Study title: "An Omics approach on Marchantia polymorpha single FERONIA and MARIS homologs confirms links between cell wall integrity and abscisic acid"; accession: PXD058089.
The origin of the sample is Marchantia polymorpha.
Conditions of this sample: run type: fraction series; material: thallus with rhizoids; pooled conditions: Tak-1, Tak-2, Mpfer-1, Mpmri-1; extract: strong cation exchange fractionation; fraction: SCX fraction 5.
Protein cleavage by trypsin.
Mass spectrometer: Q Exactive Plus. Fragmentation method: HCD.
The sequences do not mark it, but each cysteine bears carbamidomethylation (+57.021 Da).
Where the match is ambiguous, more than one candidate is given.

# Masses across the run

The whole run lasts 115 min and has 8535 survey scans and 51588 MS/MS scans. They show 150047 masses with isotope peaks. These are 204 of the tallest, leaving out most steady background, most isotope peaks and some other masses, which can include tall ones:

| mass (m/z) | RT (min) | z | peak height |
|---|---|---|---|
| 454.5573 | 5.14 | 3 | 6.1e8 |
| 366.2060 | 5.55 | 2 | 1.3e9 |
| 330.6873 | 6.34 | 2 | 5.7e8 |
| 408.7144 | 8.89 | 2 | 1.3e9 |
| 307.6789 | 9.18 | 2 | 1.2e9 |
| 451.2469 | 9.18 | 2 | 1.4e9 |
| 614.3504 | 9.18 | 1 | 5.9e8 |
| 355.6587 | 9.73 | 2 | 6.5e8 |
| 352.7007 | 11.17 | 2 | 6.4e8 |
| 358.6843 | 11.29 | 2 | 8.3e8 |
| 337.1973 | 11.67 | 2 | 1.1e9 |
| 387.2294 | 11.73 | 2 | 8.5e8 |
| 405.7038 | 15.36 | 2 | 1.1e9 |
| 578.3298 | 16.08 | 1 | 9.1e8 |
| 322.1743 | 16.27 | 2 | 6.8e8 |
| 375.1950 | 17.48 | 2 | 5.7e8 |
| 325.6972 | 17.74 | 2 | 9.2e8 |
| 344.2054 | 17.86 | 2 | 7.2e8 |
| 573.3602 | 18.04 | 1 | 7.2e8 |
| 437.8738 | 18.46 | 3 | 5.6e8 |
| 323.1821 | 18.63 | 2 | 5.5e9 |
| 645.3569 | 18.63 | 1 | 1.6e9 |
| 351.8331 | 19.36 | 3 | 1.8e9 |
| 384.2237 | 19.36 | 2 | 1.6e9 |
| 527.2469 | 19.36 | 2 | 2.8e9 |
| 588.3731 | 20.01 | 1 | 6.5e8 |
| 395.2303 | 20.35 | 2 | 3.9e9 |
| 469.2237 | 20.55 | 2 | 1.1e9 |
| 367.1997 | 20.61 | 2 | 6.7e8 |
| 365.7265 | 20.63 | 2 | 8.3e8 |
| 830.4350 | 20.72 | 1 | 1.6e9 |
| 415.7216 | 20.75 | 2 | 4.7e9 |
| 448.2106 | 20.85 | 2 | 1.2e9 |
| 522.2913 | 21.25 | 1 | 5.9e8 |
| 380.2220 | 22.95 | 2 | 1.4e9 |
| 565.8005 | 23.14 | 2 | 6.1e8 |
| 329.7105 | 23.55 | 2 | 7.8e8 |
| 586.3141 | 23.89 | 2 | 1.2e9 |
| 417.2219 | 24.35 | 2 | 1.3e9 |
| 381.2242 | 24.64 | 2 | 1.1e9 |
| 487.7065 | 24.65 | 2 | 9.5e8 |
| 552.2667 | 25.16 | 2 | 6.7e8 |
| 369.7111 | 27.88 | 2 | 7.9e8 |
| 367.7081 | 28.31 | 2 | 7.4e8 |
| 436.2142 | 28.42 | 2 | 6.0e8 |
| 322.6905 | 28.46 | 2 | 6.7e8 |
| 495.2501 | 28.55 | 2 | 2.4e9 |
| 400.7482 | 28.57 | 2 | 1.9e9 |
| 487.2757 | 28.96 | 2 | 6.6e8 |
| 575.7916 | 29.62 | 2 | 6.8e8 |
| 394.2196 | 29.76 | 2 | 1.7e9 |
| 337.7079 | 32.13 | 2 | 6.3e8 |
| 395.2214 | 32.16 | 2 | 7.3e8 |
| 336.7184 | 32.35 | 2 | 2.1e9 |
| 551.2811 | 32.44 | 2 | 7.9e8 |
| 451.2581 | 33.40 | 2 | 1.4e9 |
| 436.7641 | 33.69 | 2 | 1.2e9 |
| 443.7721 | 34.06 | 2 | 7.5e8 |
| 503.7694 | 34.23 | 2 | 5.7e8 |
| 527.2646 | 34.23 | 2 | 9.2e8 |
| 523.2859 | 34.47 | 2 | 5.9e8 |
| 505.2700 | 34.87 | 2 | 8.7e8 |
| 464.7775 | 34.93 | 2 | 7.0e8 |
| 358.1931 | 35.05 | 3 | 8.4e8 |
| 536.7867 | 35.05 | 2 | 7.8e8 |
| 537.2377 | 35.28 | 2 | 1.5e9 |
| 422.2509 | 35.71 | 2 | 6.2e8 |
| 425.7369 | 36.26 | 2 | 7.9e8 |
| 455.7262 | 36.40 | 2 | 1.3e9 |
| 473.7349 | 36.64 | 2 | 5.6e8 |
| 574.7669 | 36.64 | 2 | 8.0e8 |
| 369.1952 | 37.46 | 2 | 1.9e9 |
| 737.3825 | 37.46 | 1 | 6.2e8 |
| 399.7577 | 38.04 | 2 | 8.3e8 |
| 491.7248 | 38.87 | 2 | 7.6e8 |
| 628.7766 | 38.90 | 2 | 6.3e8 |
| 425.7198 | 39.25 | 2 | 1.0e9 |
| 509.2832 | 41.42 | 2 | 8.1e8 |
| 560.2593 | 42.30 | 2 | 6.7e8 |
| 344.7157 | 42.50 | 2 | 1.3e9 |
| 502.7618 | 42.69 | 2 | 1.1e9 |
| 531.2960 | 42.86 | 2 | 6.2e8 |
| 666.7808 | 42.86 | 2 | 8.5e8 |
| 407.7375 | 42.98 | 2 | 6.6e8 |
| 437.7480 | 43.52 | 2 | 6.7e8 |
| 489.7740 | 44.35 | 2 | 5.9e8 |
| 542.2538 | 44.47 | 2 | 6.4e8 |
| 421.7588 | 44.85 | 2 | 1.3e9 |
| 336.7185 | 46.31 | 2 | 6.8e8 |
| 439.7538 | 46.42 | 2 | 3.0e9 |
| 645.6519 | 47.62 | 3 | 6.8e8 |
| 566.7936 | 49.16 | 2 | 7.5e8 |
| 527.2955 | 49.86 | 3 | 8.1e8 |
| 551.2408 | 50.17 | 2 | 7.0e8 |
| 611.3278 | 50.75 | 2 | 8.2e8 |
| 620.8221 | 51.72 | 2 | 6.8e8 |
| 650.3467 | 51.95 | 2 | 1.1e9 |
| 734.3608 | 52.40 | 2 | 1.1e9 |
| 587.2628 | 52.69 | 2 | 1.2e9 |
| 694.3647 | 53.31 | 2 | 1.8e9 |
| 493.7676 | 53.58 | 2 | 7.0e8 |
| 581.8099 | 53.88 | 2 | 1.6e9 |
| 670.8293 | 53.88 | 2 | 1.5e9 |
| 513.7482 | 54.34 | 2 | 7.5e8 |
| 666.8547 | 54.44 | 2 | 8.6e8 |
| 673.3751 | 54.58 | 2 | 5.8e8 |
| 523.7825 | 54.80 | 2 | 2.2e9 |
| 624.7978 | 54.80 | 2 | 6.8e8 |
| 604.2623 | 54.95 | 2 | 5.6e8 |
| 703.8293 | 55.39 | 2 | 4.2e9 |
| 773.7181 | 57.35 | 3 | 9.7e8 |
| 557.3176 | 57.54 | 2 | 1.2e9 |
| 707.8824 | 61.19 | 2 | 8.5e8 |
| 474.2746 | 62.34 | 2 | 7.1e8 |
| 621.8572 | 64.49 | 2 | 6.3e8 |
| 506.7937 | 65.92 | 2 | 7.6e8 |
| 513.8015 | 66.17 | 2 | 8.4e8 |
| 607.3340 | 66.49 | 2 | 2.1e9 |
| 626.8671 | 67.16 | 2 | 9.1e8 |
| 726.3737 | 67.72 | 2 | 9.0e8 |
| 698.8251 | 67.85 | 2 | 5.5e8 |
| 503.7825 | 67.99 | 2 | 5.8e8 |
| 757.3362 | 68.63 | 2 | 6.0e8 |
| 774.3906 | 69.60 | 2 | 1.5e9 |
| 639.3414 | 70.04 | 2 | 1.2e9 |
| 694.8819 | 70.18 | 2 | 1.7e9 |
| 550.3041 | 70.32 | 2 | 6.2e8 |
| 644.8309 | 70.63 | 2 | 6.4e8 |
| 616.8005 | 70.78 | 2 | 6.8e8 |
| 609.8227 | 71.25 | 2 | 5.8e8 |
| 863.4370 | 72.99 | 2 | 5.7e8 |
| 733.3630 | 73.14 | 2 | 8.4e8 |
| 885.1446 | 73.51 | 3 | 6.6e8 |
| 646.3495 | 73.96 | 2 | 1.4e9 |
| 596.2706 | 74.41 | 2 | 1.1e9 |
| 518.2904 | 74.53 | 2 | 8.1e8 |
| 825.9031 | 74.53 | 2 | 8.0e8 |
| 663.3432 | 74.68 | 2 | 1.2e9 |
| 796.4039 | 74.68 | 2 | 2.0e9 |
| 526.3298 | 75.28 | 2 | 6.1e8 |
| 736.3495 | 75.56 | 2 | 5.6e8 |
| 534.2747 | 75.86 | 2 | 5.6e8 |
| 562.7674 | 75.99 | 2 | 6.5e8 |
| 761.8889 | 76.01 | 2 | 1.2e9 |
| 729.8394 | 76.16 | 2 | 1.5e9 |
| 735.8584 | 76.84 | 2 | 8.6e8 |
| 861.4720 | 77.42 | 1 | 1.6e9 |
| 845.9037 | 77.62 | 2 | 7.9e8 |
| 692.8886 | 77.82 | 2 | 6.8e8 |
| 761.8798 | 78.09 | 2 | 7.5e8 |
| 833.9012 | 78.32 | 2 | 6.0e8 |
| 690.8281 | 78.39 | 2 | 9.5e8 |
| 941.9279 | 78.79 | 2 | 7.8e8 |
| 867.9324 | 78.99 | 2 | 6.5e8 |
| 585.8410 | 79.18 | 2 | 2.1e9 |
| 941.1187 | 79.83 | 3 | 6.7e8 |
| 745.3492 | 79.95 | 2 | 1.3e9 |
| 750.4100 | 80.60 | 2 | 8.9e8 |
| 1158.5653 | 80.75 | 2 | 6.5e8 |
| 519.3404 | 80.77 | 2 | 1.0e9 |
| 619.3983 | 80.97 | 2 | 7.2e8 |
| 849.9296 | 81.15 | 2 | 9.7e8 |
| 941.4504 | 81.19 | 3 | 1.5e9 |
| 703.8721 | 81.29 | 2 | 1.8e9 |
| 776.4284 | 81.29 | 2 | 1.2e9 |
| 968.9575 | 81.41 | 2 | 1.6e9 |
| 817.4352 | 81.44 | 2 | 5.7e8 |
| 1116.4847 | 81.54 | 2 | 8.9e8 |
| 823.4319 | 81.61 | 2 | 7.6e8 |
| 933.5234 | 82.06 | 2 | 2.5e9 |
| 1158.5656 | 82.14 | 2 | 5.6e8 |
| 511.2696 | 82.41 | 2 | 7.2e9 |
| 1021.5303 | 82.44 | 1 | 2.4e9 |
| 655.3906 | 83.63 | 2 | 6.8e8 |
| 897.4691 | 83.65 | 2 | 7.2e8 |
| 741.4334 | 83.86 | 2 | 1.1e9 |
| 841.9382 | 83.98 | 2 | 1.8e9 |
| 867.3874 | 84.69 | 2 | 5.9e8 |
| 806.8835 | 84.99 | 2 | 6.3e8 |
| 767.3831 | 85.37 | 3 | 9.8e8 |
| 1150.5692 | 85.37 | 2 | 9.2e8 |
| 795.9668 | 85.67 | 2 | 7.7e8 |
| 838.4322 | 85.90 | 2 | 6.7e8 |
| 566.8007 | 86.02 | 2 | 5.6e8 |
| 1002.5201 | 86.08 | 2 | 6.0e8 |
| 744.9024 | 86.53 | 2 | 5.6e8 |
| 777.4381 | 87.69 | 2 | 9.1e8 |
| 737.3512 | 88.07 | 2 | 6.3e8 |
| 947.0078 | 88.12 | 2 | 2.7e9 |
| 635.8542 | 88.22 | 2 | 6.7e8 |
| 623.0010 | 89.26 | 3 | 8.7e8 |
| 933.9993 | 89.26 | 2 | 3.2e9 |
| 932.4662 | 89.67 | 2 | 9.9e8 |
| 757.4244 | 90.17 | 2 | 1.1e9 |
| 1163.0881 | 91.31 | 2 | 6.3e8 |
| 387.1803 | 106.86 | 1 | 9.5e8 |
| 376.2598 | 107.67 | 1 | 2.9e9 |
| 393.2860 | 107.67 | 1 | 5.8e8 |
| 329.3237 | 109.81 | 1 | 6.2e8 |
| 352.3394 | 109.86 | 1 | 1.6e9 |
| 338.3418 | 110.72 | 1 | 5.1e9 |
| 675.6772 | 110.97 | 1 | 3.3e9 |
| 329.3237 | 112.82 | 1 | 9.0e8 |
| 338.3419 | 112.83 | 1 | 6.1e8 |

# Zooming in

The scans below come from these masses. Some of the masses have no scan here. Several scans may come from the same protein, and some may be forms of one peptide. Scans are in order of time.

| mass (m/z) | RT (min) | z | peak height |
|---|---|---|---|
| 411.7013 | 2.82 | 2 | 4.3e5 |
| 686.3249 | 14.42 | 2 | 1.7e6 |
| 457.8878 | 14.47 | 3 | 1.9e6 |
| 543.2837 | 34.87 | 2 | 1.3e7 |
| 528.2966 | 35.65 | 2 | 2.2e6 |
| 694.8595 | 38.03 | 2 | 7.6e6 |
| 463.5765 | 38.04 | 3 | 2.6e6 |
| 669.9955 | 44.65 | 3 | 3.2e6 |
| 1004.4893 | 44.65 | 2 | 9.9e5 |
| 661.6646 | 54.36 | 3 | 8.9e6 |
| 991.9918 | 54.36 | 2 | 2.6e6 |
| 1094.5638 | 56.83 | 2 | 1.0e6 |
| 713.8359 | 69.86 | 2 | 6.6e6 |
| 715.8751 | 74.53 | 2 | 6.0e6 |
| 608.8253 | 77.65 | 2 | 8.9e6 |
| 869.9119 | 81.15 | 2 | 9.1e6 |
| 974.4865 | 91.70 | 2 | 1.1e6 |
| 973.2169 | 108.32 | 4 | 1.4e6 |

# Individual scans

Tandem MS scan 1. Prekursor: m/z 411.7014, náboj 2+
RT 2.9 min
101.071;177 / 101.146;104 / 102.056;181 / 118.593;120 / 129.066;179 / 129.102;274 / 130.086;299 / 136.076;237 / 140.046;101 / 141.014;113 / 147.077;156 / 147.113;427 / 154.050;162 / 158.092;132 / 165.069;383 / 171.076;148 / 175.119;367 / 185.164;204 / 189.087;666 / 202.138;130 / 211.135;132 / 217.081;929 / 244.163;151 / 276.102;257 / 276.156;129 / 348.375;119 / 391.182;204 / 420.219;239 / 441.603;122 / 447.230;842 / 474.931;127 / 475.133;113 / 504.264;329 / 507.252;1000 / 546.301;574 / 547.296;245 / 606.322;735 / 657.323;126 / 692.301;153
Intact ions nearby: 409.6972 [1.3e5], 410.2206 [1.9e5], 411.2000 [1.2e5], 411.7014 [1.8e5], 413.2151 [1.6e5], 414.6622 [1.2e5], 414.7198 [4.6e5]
Labelled peaks: 175.119 -> y1 +R | 420.219 -> y4 +SAS | 507.252 -> y5 +S | 606.322 -> y6 +V | 217.081 -> b2 +SE | 158.092 -> y1-NH3 | 189.087 -> a2 | 102.056 -> immonium E
Proposed sequence: SEVSSASR
P(correct): 0.75

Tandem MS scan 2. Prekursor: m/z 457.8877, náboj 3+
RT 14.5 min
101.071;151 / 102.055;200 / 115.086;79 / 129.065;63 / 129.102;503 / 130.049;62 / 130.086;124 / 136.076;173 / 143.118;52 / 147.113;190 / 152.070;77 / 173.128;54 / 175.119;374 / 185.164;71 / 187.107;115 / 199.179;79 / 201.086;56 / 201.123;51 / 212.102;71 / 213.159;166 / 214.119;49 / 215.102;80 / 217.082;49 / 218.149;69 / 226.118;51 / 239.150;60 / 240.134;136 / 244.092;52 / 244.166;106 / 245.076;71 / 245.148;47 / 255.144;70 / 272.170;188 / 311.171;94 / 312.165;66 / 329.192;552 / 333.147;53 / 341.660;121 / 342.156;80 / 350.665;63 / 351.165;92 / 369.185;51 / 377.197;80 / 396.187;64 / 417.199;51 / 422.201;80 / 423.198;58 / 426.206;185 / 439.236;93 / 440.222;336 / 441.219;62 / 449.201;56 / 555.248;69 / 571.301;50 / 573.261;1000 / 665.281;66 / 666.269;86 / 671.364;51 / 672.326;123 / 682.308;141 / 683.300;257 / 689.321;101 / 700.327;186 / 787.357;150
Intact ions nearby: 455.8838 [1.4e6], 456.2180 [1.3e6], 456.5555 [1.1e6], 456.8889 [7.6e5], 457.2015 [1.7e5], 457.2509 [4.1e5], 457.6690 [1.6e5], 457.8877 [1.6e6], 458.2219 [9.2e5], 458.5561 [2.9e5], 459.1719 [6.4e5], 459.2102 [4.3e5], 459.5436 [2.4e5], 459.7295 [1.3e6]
Labelled peaks: 175.119 -> y1 +R | 272.170 -> y2 +P | 329.192 -> y3 +G | 573.261 -> y5 +DE | 672.326 -> y6 +V | 787.357 -> y7 +D | 700.327 -> b6 | 350.665 -> b6^2+ | 255.144 -> y2-NH3 | 312.165 -> y3-NH3 | 440.222 -> y4-H2O | 555.248 -> y5-H2O | 239.150 -> b2-H2O | 240.134 -> b2-NH3 | 311.171 -> b3-NH3 | 682.308 -> b6-H2O | 683.300 -> b6-NH3 | 341.660 -> b6-H2O^2+ | 342.156 -> b6-NH3^2+ | 449.201 -> b8-NH3^2+ | 101.071 -> a1 | 187.107 -> internal DV-CO | 201.086 -> internal AE | 215.102 -> internal DV | 217.082 -> internal DE-CO | 244.092 -> internal QD | 245.076 -> internal DE | 102.055 -> immonium E
Proposed sequence: QKAEQDVDEGPR
P(correct): 0.99

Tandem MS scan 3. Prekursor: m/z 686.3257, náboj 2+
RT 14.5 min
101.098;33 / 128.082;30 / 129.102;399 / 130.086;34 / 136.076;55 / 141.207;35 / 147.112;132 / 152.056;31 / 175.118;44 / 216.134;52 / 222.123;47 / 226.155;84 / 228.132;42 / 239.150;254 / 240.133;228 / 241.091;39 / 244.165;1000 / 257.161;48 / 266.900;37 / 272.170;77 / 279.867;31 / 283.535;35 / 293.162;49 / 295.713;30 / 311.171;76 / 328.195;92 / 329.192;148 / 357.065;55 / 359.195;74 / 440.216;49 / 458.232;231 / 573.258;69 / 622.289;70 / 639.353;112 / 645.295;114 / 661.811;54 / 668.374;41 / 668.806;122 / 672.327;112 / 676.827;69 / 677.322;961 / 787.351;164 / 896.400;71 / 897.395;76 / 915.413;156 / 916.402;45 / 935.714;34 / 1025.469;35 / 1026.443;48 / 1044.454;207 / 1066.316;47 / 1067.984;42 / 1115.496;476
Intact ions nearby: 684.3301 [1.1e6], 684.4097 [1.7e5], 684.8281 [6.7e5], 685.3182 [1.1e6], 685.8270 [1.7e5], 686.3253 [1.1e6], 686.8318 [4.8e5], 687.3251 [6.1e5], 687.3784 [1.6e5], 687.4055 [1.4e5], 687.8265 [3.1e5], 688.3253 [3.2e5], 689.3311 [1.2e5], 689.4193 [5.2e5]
Same neutral mass as scan 2, in a different charge state and at about the same time. Recurring here: that scan's y1, y2, y3, y5, y6 and y7.
Labelled peaks: 175.118 -> y1 +R | 272.170 -> y2 +P | 329.192 -> y3 +G | 458.232 -> y4 +E | 573.258 -> y5 +D | 672.327 -> y6 +V | 787.351 -> y7 +D | 915.413 -> y8 +Q | 1044.454 -> y9 +E | 1115.496 -> y10 +A | 622.289 -> y11^2+ +K | 257.161 -> b2 +QK | 328.195 -> b3 +A | 239.150 -> b2-H2O | 240.133 -> b2-NH3 | 311.171 -> b3-NH3 | 440.216 -> b4-NH3 | 896.400 -> b8-H2O | 897.395 -> b8-NH3 | 1026.443 -> b9-NH3 | 677.322 -> p-H2O^2+
Proposed sequence: QKAEQDVDEGPR
P(correct): 0.99

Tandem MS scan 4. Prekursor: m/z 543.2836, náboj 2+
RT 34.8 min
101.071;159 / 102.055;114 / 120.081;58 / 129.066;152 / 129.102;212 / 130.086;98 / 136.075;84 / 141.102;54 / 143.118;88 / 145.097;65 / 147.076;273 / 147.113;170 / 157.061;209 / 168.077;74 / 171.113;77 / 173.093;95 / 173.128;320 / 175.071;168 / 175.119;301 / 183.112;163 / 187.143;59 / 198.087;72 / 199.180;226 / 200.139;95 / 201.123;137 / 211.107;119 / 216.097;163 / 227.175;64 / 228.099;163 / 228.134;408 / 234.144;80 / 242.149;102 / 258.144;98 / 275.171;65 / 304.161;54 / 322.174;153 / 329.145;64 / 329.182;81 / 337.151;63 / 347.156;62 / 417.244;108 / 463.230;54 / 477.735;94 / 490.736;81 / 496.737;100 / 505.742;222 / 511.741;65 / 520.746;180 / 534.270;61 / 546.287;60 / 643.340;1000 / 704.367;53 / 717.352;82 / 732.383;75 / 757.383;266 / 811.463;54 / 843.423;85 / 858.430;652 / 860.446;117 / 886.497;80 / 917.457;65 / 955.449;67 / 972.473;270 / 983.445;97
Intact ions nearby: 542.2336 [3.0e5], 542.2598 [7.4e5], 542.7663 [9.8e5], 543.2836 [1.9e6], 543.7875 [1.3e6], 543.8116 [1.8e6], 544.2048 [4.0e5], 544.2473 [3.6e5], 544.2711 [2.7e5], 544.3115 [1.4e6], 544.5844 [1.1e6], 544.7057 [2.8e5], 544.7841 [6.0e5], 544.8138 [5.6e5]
Labelled peaks: 175.119 -> y1 +R | 304.161 -> y2 +E | 417.244 -> y3 +L | 546.287 -> y4 +E | 643.340 -> y5 +P | 322.174 -> y5^2+ | 757.383 -> y6 +N | 858.430 -> y7 +T | 972.473 -> y8 +N | 228.134 -> b2 +IN | 329.182 -> b3 +T | 955.449 -> y8-NH3 | 477.735 -> y8-H2O^2+ | 211.107 -> b2-NH3 | 200.139 -> a2 | 198.087 -> internal NT-H2O | 216.097 -> internal NT | 102.055 -> immonium E
Proposed sequence: INTNPELER
P(correct): 0.99

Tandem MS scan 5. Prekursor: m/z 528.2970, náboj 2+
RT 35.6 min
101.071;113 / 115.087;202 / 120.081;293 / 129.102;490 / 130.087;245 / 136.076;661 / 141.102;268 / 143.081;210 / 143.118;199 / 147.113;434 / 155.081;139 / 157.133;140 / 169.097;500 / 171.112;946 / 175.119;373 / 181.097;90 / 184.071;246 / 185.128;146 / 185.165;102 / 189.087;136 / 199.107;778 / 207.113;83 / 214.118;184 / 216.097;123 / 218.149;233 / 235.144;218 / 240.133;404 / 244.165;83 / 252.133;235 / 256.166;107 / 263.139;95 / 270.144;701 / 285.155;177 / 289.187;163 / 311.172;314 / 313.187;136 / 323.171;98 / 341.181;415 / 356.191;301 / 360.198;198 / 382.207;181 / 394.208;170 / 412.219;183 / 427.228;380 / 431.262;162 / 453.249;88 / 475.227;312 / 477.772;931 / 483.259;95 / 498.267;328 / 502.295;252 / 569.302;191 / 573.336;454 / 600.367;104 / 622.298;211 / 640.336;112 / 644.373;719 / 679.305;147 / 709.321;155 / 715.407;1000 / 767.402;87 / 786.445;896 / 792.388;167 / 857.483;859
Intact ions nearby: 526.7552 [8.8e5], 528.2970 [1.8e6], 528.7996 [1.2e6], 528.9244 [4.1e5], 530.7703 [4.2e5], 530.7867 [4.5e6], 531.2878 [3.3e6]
Labelled peaks: 147.113 -> y1 +K | 218.149 -> y2 +A | 289.187 -> y3 +A | 431.262 -> y5 +AA | 502.295 -> y6 +A | 573.336 -> y7 +A | 644.373 -> y8 +A | 715.407 -> y9 +A | 786.445 -> y10 +A | 857.483 -> y11 +A | 477.772 -> y12^2+ +P | 199.107 -> b2 +TP | 270.144 -> b3 +A | 341.181 -> b4 +A | 412.219 -> b5 +A | 483.259 -> b6 +A | 767.402 -> b10 | 129.102 -> y1-H2O | 130.087 -> y1-NH3 | 181.097 -> b2-H2O | 252.133 -> b3-H2O | 323.171 -> b4-H2O | 394.208 -> b5-H2O | 171.112 -> a2 | 313.187 -> a4 | 115.087 -> internal AA-CO | 141.102 -> internal PA-CO | 143.081 -> internal AA | 169.097 -> internal PA | 214.118 -> internal AAA | 240.133 -> internal PAA | 285.155 -> internal AAAA | 311.172 -> internal PAAA | 382.207 -> internal PAAAA
Proposed sequence: TPAAAAAAAAAAK
P(correct): 0.99

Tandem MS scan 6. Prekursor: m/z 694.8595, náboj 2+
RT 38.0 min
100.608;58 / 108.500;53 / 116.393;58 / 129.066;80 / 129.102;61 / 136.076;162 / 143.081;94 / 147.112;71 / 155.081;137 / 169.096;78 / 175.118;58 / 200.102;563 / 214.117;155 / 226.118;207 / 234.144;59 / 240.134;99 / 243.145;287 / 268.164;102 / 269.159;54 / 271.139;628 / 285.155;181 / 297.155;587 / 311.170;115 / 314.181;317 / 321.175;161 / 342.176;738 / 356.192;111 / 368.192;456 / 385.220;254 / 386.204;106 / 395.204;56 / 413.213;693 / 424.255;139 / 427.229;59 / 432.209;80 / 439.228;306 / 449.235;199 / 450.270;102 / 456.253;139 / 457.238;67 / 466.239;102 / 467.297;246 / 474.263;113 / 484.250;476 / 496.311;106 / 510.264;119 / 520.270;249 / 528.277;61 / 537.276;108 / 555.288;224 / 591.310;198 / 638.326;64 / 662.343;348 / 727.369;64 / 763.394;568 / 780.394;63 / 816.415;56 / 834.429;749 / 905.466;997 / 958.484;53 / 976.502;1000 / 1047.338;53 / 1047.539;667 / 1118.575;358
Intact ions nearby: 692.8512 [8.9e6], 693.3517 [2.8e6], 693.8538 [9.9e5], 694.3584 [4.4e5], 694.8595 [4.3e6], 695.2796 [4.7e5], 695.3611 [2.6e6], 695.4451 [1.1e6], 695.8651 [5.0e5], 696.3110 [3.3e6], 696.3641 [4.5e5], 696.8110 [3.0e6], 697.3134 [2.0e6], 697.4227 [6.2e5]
Labelled peaks: 147.112 -> y1 +K | 234.144 -> y2 +S | 321.175 -> y3 +S | 449.235 -> y4 +Q | 520.270 -> y5 +A | 591.310 -> y6 +A | 662.343 -> y7 +A | 763.394 -> y8 +T | 834.429 -> y9 +A | 905.466 -> y10 +A | 976.502 -> y11 +A | 1047.539 -> y12 +A | 1118.575 -> y13 +A | 129.066 -> b2 +AG | 200.102 -> b3 +A | 271.139 -> b4 +A | 342.176 -> b5 +A | 413.213 -> b6 +A | 484.250 -> b7 +A | 555.288 -> b8 +A | 727.369 -> b10 +AT | 129.102 -> y1-H2O | 432.209 -> y4-NH3 | 816.415 -> y9-H2O | 958.484 -> y11-H2O | 395.204 -> b6-H2O | 466.239 -> b7-H2O | 537.276 -> b8-H2O | 780.394 -> b11-H2O | 243.145 -> a4 | 314.181 -> a5 | 385.220 -> a6 | 456.253 -> a7 | 143.081 -> internal AA | 214.117 -> internal AAA | 285.155 -> internal AAAA
Proposed sequence: AGAAAAAAATAAAQSSK
P(correct): 0.99

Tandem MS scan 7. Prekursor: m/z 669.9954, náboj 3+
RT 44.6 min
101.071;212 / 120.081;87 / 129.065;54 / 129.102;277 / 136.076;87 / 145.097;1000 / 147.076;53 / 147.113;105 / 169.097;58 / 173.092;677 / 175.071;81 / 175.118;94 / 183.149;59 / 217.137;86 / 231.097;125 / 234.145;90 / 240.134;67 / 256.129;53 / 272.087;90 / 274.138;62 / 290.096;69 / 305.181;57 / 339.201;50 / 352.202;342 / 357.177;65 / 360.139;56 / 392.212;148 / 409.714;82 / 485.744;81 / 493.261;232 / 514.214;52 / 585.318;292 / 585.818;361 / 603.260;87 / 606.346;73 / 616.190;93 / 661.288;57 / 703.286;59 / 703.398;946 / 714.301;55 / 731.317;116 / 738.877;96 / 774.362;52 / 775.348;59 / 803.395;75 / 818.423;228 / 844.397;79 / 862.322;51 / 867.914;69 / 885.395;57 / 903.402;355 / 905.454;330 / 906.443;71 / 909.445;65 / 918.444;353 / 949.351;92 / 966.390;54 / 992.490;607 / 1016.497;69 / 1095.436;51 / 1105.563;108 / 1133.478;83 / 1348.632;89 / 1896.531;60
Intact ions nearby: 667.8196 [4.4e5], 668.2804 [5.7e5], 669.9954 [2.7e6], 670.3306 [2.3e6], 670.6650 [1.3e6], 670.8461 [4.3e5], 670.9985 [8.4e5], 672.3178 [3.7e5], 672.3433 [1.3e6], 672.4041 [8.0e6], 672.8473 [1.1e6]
Labelled peaks: 147.113 -> y1 +K | 234.145 -> y2 +S | 305.181 -> y3 +A | 392.212 -> y4 +S | 493.261 -> y5 +T | 606.346 -> y6 +L | 703.398 -> y7 +P | 352.202 -> y7^2+ | 818.423 -> y8 +D | 409.714 -> y8^2+ | 905.454 -> y9 +S | 992.490 -> y10 +S | 1105.563 -> y11 +I | 1348.632 -> y13 +DQ | 738.877 -> y14^2+ +K | 803.395 -> y15^2+ +E | 867.914 -> y16^2+ +E | 918.444 -> y17^2+ +T | 173.092 -> b2 +TA | 274.138 -> b3 +T | 775.348 -> b7 | 903.402 -> b8 +Q | 1016.497 -> b9 +I | 129.102 -> y1-H2O | 909.445 -> y17-H2O^2+ | 256.129 -> b3-H2O | 514.214 -> b5-H2O | 885.395 -> b8-H2O | 145.097 -> a2 | 147.076 -> internal SS-CO | 175.071 -> internal SS | 231.097 -> internal TE | 272.087 -> internal SSD-H2O | 290.096 -> internal SSD | 357.177 -> internal DQI | 360.139 -> internal TEE | 101.071 -> immonium Q
Proposed sequence: TATEEKDQISSDPLTSASK
P(correct): 0.99

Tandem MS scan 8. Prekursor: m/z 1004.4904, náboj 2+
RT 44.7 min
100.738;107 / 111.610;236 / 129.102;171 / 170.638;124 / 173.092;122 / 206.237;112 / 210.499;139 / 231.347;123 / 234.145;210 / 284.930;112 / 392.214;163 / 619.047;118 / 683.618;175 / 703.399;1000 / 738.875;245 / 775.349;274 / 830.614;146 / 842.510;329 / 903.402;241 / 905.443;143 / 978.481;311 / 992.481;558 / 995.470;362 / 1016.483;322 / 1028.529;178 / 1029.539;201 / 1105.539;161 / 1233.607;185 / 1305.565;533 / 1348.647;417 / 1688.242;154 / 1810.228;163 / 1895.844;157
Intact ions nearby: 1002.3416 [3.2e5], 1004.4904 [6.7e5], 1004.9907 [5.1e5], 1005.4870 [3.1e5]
The same neutral mass as scan 7, at another charge and at about the same time. Shared peaks include that scan's b9, y2, y4, y7, y9, y10, y13 and y14^2+.
Labelled peaks: 234.145 -> y2 +SK | 392.214 -> y4 +SA | 703.399 -> y7 +PLT | 905.443 -> y9 +SD | 992.481 -> y10 +S | 1233.607 -> y12 +QI | 1348.647 -> y13 +D | 738.875 -> y14^2+ +K | 173.092 -> b2 +TA | 775.349 -> b7 | 903.402 -> b8 +Q | 1016.483 -> b9 +I | 1305.565 -> b12 +SSD | 129.102 -> y1-H2O | 995.470 -> p-H2O^2+
Proposed sequence: TATEEKDQISSDPLTSASK
P(correct): 0.99

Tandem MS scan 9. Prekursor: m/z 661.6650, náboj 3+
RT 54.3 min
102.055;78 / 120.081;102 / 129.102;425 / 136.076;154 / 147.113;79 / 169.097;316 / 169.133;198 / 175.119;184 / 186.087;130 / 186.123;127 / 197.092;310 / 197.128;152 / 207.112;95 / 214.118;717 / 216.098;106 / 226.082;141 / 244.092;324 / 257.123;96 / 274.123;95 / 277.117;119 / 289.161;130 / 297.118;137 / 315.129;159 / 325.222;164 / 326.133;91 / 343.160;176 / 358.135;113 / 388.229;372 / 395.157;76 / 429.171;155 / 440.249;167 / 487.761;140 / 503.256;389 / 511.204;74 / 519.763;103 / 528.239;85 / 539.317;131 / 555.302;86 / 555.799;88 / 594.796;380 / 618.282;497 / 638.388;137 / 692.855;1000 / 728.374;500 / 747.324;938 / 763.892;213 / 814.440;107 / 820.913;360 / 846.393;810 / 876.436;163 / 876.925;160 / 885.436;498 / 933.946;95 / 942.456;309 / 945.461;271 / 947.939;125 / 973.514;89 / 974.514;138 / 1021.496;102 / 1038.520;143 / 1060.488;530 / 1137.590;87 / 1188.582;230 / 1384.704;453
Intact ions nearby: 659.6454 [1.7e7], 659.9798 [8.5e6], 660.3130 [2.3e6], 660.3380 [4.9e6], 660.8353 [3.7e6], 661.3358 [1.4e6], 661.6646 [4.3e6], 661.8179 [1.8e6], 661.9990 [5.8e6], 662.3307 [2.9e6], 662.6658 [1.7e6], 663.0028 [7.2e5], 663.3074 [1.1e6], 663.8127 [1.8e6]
Labelled peaks: 175.119 -> y1 +R | 289.161 -> y2 +N | 388.229 -> y3 +V | 503.256 -> y4 +D | 618.282 -> y5 +D | 747.324 -> y6 +E | 846.393 -> y7 +V | 945.461 -> y8 +V | 1060.488 -> y9 +D | 1188.582 -> y10 +K | 594.796 -> y10^2+ | 1384.704 -> y12 +PV | 692.855 -> y12^2+ | 728.374 -> y13^2+ +A | 763.892 -> y14^2+ +A | 820.913 -> y15^2+ +N | 885.436 -> y16^2+ +E | 942.456 -> y17^2+ +N | 214.118 -> b2 +VN | 343.160 -> b3 +E | 528.239 -> b5 +NA | 1038.520 -> b10 | 519.763 -> b10^2+ | 1137.590 -> b11 +V | 876.436 -> y16-H2O^2+ | 876.925 -> y16-NH3^2+ | 933.946 -> y17-NH3^2+ | 197.092 -> b2-NH3 | 326.133 -> b3-NH3 | 1021.496 -> b10-NH3 | 186.123 -> a2 | 169.097 -> internal AP | 169.133 -> internal PV-CO | 186.087 -> internal NA | 197.128 -> internal PV | 216.098 -> internal NE-CO | 226.082 -> internal NE-H2O | 244.092 -> internal NE | 257.123 -> internal NAA | 297.118 -> internal ENA-H2O | 315.129 -> internal ENA | 325.222 -> internal PVK | 358.135 -> internal NEN | 429.171 -> internal NENA | 440.249 -> internal PVKD | 539.317 -> internal PVKDV | 638.388 -> internal PVKDVV | 102.055 -> immonium E
Proposed sequence: VNENAAPVKDVVEDDVNR
P(correct): 0.99

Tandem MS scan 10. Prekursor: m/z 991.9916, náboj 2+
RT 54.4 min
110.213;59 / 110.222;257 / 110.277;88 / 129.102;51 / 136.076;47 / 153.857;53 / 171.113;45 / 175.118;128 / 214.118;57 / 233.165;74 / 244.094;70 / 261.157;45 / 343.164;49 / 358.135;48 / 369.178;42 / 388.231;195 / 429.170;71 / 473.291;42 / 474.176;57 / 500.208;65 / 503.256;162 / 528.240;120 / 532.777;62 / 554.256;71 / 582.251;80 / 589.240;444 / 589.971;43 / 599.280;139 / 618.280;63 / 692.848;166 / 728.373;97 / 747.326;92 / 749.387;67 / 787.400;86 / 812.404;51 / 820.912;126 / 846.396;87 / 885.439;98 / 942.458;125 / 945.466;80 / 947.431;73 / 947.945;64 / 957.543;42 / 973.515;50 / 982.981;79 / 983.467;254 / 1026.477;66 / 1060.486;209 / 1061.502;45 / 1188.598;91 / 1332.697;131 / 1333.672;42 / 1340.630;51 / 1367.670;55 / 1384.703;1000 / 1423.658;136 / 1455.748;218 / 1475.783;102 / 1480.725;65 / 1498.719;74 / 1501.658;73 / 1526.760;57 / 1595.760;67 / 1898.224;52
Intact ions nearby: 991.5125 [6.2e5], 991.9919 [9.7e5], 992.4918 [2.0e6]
Same neutral mass as scan 9, in a different charge state and at about the same time. Shared peaks include that scan's y9, y10, y12, y12^2+, y13^2+, y15^2+, y16^2+ and y17^2+.
Labelled peaks: 175.118 -> y1 +R | 388.231 -> y3 +VN | 503.256 -> y4 +D | 618.280 -> y5 +D | 747.326 -> y6 +E | 846.396 -> y7 +V | 945.466 -> y8 +V | 1060.486 -> y9 +D | 1188.598 -> y10 +K | 1384.703 -> y12 +PV | 692.848 -> y12^2+ | 1455.748 -> y13 +A | 728.373 -> y13^2+ | 1526.760 -> y14 +A | 820.912 -> y15^2+ +N | 885.439 -> y16^2+ +E | 942.458 -> y17^2+ +N | 214.118 -> b2 +VN | 343.164 -> b3 +E | 528.240 -> b5 +NA | 599.280 -> b6 +A | 1480.725 -> b14 | 1595.760 -> b15 +D | 1367.670 -> y12-NH3 | 812.404 -> y15-NH3^2+ | 582.251 -> b6-NH3 | 982.981 -> p-H2O^2+ | 983.467 -> p-NH3^2+ | 244.094 -> internal NE | 358.135 -> internal NEN | 429.170 -> internal NENA
Proposed sequence: VNENAAPVKDVVEDDVNR
P(correct): 0.99

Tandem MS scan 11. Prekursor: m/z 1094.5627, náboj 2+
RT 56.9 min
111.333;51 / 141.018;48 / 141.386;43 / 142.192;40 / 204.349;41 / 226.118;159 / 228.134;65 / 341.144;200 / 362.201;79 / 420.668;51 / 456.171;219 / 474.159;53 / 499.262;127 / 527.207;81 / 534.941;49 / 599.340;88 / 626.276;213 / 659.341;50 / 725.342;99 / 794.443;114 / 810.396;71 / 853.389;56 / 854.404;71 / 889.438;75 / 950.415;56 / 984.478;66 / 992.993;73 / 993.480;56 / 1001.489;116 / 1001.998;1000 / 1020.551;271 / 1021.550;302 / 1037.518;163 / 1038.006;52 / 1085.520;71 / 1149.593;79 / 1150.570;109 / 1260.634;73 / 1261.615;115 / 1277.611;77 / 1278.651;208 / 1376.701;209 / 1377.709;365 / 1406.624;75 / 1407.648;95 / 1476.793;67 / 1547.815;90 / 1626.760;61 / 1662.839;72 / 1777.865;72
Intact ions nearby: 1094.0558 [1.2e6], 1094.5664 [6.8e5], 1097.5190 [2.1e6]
Labelled peaks: 362.201 -> y4 | 499.262 -> y5 +H | 794.443 -> y8 +PVV | 1020.551 -> y10 +PE | 1149.593 -> y11 +E | 1376.701 -> y13 +VQ | 1001.489 -> y19^2+ | 810.396 -> b8 | 1037.518 -> b10 +VQ | 1260.634 -> y12-NH3 | 992.993 -> y19-NH3^2+ | 341.144 -> internal PQD | 456.171 -> internal PQDD | 527.207 -> internal PQDDA | 626.276 -> internal PQDDAV | 1001.998 -> y19^2+ isotope | 1021.550 -> y10 isotope | 1377.709 -> y13 isotope
Proposed sequence: IAPQDDAVVQEPEPVVHSAGK selected as M+2
P(correct): 0.90

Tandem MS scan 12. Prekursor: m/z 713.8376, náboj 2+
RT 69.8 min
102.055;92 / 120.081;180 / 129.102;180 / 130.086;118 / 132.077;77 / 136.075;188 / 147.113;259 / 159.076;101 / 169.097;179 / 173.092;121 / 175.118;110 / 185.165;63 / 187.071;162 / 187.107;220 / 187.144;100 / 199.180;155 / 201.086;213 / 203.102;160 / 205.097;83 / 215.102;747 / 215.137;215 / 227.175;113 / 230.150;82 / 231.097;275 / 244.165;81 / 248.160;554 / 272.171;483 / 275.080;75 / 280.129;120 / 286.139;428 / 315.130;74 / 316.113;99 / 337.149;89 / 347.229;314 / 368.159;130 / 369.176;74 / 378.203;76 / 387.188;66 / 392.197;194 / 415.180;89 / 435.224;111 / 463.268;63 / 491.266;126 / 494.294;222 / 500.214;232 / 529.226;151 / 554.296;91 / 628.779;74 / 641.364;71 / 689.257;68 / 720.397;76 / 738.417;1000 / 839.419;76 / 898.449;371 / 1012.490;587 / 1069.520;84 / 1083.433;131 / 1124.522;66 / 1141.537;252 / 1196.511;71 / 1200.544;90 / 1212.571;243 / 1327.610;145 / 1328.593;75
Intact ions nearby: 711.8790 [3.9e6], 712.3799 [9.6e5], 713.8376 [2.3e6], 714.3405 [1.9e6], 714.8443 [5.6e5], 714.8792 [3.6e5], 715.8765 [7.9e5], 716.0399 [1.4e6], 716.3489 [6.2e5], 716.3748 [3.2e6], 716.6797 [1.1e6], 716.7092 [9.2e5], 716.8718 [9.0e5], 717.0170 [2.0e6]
Labelled peaks: 147.113 -> y1 +K | 248.160 -> y2 +T | 347.229 -> y3 +V | 494.294 -> y4 +F | 641.364 -> y5 +F | 738.417 -> y6 +P | 898.449 -> y7 +C | 1012.490 -> y8 +N | 1141.537 -> y9 +E | 1212.571 -> y10 +A | 215.102 -> b2 +VD | 286.139 -> b3 +A | 415.180 -> b4 +E | 529.226 -> b5 +N | 689.257 -> b6 +C | 129.102 -> y1-H2O | 130.086 -> y1-NH3 | 230.150 -> y2-H2O | 187.107 -> a2 | 387.188 -> a4 | 159.076 -> internal DA-CO | 173.092 -> internal AE-CO | 187.071 -> internal DA | 201.086 -> internal AE | 275.080 -> internal NC | 315.130 -> internal AEN | 316.113 -> internal DAE | 392.197 -> internal PFF | 491.266 -> internal PFFV | 102.055 -> immonium E | 120.081 -> immonium F
Proposed sequence: VDAENCPFFVTK
P(correct): 0.99

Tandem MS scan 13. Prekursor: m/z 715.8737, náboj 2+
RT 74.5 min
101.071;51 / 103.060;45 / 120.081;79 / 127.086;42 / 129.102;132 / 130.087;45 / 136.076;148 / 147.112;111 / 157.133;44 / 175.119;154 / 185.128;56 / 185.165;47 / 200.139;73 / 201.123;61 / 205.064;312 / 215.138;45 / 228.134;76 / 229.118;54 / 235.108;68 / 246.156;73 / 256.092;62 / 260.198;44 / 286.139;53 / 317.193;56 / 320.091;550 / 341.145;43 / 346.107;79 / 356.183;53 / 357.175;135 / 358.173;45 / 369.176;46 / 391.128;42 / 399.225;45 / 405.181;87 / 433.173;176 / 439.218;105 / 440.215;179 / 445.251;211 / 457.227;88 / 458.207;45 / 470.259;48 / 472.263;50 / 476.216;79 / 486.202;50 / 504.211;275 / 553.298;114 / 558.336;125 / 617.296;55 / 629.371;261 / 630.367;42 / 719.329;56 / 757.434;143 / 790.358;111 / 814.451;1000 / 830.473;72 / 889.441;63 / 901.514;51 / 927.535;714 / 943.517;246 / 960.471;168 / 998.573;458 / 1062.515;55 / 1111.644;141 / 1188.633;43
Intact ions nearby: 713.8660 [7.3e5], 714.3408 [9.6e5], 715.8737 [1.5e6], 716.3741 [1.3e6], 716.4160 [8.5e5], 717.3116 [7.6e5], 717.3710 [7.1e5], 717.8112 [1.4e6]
Labelled peaks: 175.119 -> y1 +R | 246.156 -> y2 +A | 317.193 -> y3 +A | 445.251 -> y5 +GA | 558.336 -> y6 +L | 629.371 -> y7 +A | 757.434 -> y8 +Q | 814.451 -> y9 +G | 927.535 -> y10 +L | 998.573 -> y11 +A | 205.064 -> b2 +M[Oxidation]G | 320.091 -> b3 +D | 433.173 -> b4 +L | 504.211 -> b5 +A | 617.296 -> b6 +L | 256.092 -> b3-CH4SO | 369.176 -> b4-CH4SO | 440.215 -> b5-CH4SO | 486.202 -> b5-H2O | 553.298 -> b6-CH4SO | 405.181 -> a4 | 476.216 -> a5 | 157.133 -> internal LA-CO | 185.128 -> internal LA | 201.123 -> internal DL-CO | 229.118 -> internal DL | 286.139 -> internal GDL | 101.071 -> immonium Q
Proposed sequence: M[Oxidation]GDLALGQALGAAAR
P(correct): 0.99
Further peaks fit a co-eluting peptide: ADIGIAVADATDAAR [z=2] - 357.175 -> b4 | 470.259 -> b5 | 719.329 -> y7 | 889.441 -> y9 | 960.471 -> y10

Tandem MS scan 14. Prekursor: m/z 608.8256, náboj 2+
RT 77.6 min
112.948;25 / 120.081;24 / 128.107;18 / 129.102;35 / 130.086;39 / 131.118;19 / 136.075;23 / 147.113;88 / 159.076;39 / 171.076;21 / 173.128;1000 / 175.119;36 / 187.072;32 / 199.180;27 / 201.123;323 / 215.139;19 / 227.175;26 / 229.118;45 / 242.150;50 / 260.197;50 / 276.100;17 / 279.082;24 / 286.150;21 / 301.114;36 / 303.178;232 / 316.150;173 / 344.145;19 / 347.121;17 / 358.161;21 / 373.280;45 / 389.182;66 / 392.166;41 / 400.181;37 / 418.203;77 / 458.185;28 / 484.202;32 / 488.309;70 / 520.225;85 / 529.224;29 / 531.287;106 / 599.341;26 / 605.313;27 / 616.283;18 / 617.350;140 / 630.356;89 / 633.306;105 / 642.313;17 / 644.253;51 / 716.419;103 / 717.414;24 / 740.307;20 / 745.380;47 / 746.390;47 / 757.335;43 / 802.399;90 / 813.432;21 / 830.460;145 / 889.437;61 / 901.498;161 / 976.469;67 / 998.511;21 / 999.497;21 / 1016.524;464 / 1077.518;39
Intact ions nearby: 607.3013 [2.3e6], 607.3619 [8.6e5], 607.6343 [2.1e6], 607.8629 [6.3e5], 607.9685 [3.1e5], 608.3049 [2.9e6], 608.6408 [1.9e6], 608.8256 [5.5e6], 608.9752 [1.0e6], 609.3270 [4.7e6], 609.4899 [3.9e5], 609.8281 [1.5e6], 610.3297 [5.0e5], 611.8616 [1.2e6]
Labelled peaks: 147.113 -> y1 +K | 260.197 -> y2 +I | 373.280 -> y3 +I | 488.309 -> y4 +D | 617.350 -> y5 +E | 716.419 -> y6 +V | 830.460 -> y7 +N | 901.498 -> y8 +A | 1016.524 -> y9 +D | 201.123 -> b2 +SL | 316.150 -> b3 +D | 129.102 -> y1-H2O | 130.086 -> y1-NH3 | 599.341 -> y5-H2O | 813.432 -> y7-NH3 | 998.511 -> y9-H2O | 999.497 -> y9-NH3 | 484.202 -> b5-NH3 | 173.128 -> a2 | 159.076 -> internal DA-CO | 187.072 -> internal DA | 199.180 -> internal II-CO | 227.175 -> internal II | 229.118 -> internal LD | 301.114 -> internal DAN | 344.145 -> internal VED | 358.161 -> internal EDI | 400.181 -> internal DANV | 458.185 -> internal NVED
Proposed sequence: SLDANVEDIIK
P(correct): 0.99

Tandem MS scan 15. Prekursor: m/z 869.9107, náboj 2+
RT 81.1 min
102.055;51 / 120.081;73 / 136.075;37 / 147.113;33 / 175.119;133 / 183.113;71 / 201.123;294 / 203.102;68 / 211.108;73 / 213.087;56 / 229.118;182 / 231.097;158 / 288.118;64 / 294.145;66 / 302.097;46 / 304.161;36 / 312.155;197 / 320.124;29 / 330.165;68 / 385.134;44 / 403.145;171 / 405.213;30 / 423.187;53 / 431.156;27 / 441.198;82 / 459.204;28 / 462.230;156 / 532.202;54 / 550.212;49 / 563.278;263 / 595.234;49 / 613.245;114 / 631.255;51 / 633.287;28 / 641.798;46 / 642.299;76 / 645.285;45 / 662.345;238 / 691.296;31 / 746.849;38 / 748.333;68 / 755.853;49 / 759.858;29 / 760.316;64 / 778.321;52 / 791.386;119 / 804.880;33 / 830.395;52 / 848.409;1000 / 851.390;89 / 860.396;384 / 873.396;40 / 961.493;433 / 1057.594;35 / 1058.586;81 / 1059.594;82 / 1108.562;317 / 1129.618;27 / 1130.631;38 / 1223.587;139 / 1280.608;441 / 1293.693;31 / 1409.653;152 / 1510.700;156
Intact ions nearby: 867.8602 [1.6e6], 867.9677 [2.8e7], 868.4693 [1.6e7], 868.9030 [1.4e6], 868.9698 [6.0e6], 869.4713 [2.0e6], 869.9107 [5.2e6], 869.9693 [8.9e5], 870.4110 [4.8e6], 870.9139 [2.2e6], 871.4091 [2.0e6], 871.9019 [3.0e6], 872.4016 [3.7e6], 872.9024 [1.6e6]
Labelled peaks: 175.119 -> y1 +R | 304.161 -> y2 +E | 405.213 -> y3 +T | 462.230 -> y4 +G | 563.278 -> y5 +T | 662.345 -> y6 +V | 791.386 -> y7 +E | 848.409 -> y8 +G | 961.493 -> y9 +L | 1108.562 -> y10 +F | 1223.587 -> y11 +D | 1280.608 -> y12 +G | 1409.653 -> y13 +E | 1510.700 -> y14 +T | 755.853 -> y14^2+ | 229.118 -> b2 +EV | 330.165 -> b3 +T | 459.204 -> b4 +E | 631.255 -> b6 +GD | 778.321 -> b7 +F | 830.395 -> y8-H2O | 746.849 -> y14-H2O^2+ | 211.108 -> b2-H2O | 312.155 -> b3-H2O | 441.198 -> b4-H2O | 613.245 -> b6-H2O | 760.316 -> b7-H2O | 873.396 -> b8-H2O | 102.055 -> a1 | 201.123 -> a2 | 203.102 -> internal TE-CO | 213.087 -> internal TE-H2O | 231.097 -> internal TE | 288.118 -> internal TEG | 302.097 -> internal EGD | 320.124 -> internal GDF | 403.145 -> internal TEGD | 120.081 -> immonium F
Proposed sequence: EVTEGDFLGEVTGTER
P(correct): 0.99

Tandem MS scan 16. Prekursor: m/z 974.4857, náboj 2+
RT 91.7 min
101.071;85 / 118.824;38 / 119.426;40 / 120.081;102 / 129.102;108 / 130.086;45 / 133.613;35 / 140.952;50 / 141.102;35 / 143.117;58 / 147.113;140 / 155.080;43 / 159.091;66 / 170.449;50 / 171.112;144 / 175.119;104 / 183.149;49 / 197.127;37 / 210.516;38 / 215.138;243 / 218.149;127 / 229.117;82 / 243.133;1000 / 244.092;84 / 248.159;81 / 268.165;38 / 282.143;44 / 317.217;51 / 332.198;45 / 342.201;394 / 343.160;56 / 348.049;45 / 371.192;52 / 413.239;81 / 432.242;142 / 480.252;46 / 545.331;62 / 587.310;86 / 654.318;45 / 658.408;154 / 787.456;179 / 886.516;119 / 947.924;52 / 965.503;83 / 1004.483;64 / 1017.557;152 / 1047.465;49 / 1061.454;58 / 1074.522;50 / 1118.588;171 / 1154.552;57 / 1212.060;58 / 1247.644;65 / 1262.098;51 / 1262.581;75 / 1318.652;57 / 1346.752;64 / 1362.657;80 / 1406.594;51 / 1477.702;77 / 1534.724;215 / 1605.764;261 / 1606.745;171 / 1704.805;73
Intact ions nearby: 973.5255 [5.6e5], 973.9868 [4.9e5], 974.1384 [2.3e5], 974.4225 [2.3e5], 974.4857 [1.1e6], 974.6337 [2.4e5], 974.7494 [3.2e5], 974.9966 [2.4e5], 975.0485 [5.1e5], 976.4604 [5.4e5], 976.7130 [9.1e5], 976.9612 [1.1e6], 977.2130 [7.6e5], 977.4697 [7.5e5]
Labelled peaks: 147.113 -> y1 +K | 218.149 -> y2 +A | 317.217 -> y3 +V | 432.242 -> y4 +D | 545.331 -> y5 +L | 658.408 -> y6 +L | 787.456 -> y7 +E | 886.516 -> y8 +V | 1017.557 -> y9 +M | 1247.644 -> y11 +ET | 1362.657 -> y12 +D | 1477.702 -> y13 +D | 1534.724 -> y14 +G | 1605.764 -> y15 +A | 1704.805 -> y16 +V | 243.133 -> b2 +IE | 342.201 -> b3 +V | 413.239 -> b4 +A | 1061.454 -> b10 | 129.102 -> y1-H2O | 130.086 -> y1-NH3 | 215.138 -> a2 | 143.117 -> internal VA-CO | 171.112 -> internal VA | 229.117 -> internal EV | 244.092 -> internal AGD | 343.160 -> internal VAGD
Proposed sequence: IEVAGDDETMVELLDVAK selected as M+1
P(correct): 0.99

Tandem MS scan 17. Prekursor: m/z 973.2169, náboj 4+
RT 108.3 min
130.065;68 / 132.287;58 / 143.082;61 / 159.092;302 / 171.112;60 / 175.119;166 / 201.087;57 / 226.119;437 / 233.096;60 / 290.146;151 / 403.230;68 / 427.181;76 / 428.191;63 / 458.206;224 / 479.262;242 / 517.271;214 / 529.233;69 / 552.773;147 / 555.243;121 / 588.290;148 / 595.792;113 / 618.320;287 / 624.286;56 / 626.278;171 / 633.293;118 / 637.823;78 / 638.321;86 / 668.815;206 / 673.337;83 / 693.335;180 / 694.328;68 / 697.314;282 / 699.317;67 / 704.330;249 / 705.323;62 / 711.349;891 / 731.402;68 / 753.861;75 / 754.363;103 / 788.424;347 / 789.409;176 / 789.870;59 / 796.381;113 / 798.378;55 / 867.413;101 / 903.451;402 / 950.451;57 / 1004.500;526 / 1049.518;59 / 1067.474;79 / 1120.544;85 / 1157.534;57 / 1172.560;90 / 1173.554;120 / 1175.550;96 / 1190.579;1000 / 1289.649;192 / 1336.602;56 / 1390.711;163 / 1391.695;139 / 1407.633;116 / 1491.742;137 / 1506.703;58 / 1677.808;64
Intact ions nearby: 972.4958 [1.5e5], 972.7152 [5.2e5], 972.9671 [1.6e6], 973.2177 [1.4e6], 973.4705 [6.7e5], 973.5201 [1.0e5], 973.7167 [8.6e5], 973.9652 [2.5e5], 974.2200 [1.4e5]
Labelled peaks: no ion series assigned
Proposed sequence: no confident match
Seems to contain ions of: MTPQPGVPAEEAGAAVAAESSTGTWTTVWTDGLTNLDR [z=4] - 175.119 -> y1 | 233.096 -> b2 | 290.146 -> y2 | 403.230 -> y3 | 458.206 -> b4 | 517.271 -> y4 | 618.320 -> y5 | 711.349 -> b7 | 731.402 -> y6 | 788.424 -> y7 | 903.451 -> y8 | 1004.500 -> y9 | 1190.579 -> y10 | 1289.649 -> y11 | 1491.742 -> y13

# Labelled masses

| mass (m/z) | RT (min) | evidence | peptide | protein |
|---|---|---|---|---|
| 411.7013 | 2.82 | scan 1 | SEVSSASR (uncertain) | PWWP domain-containing protein (A0A176W5S8), if the peptide is right |
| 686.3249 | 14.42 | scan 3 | QKAEQDVDEGPR | Thioredoxin domain-containing protein (A0A2R6WLE3) |
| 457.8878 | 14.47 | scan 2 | QKAEQDVDEGPR | Thioredoxin domain-containing protein (A0A2R6WLE3) |
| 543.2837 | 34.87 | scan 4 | INTNPELER | PWWP domain-containing protein (A0A176W5S8) |
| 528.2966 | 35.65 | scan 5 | TPAAAAAAAAAAK | PWWP domain-containing protein (A0A176W5S8) |
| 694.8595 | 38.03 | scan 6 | AGAAAAAAATAAAQSSK | PWWP domain-containing protein (A0A176W5S8) |
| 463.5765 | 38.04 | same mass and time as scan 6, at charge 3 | AGAAAAAAATAAAQSSK | PWWP domain-containing protein (A0A176W5S8) |
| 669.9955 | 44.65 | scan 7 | TATEEKDQISSDPLTSASK | PWWP domain-containing protein (A0A176W5S8) |
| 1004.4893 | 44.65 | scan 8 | TATEEKDQISSDPLTSASK | PWWP domain-containing protein (A0A176W5S8) |
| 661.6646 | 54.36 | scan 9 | VNENAAPVKDVVEDDVNR | PWWP domain-containing protein (A0A176W5S8) |
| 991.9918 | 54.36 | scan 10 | VNENAAPVKDVVEDDVNR | PWWP domain-containing protein (A0A176W5S8) |
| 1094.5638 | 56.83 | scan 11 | IAPQDDAVVQEPEPVVHSAGK selected as M+2 | PWWP domain-containing protein (A0A176W5S8) |
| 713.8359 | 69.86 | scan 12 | VDAENCPFFVTK | Thioredoxin domain-containing protein (A0A2R6WLE3) |
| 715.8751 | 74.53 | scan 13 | M[Oxidation]GDLALGQALGAAAR | Thioredoxin domain-containing protein (A0A2R6WLE3) |
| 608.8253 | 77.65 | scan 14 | SLDANVEDIIK | PWWP domain-containing protein (A0A176W5S8) |
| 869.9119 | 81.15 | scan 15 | EVTEGDFLGEVTGTER | Thioredoxin domain-containing protein (A0A2R6WLE3) |
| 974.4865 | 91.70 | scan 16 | IEVAGDDETMVELLDVAK selected as M+1 | PWWP domain-containing protein (A0A176W5S8) |
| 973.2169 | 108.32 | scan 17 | unassigned | - |

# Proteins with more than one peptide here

- Scans 2, 3, 12, 13 and 15: 4 peptides of Thioredoxin domain-containing protein (MARPO_0077s0014, A0A2R6WLE3). These scans cover residues 10-24, 87-102, 137-148 and 200-211 of its 224 residues.
- Scans 4, 5, 6, 7, 8, 9, 10, 11, 14 and 16: 8 peptides of PWWP domain-containing protein (AXG93_3309s1480, A0A176W5S8). These scans cover residues 11-23, 98-106, 154-174, 182-198, 343-360, 580-598, 767-784 and 884-894 of its 918 residues. Scan 1 may belong here too.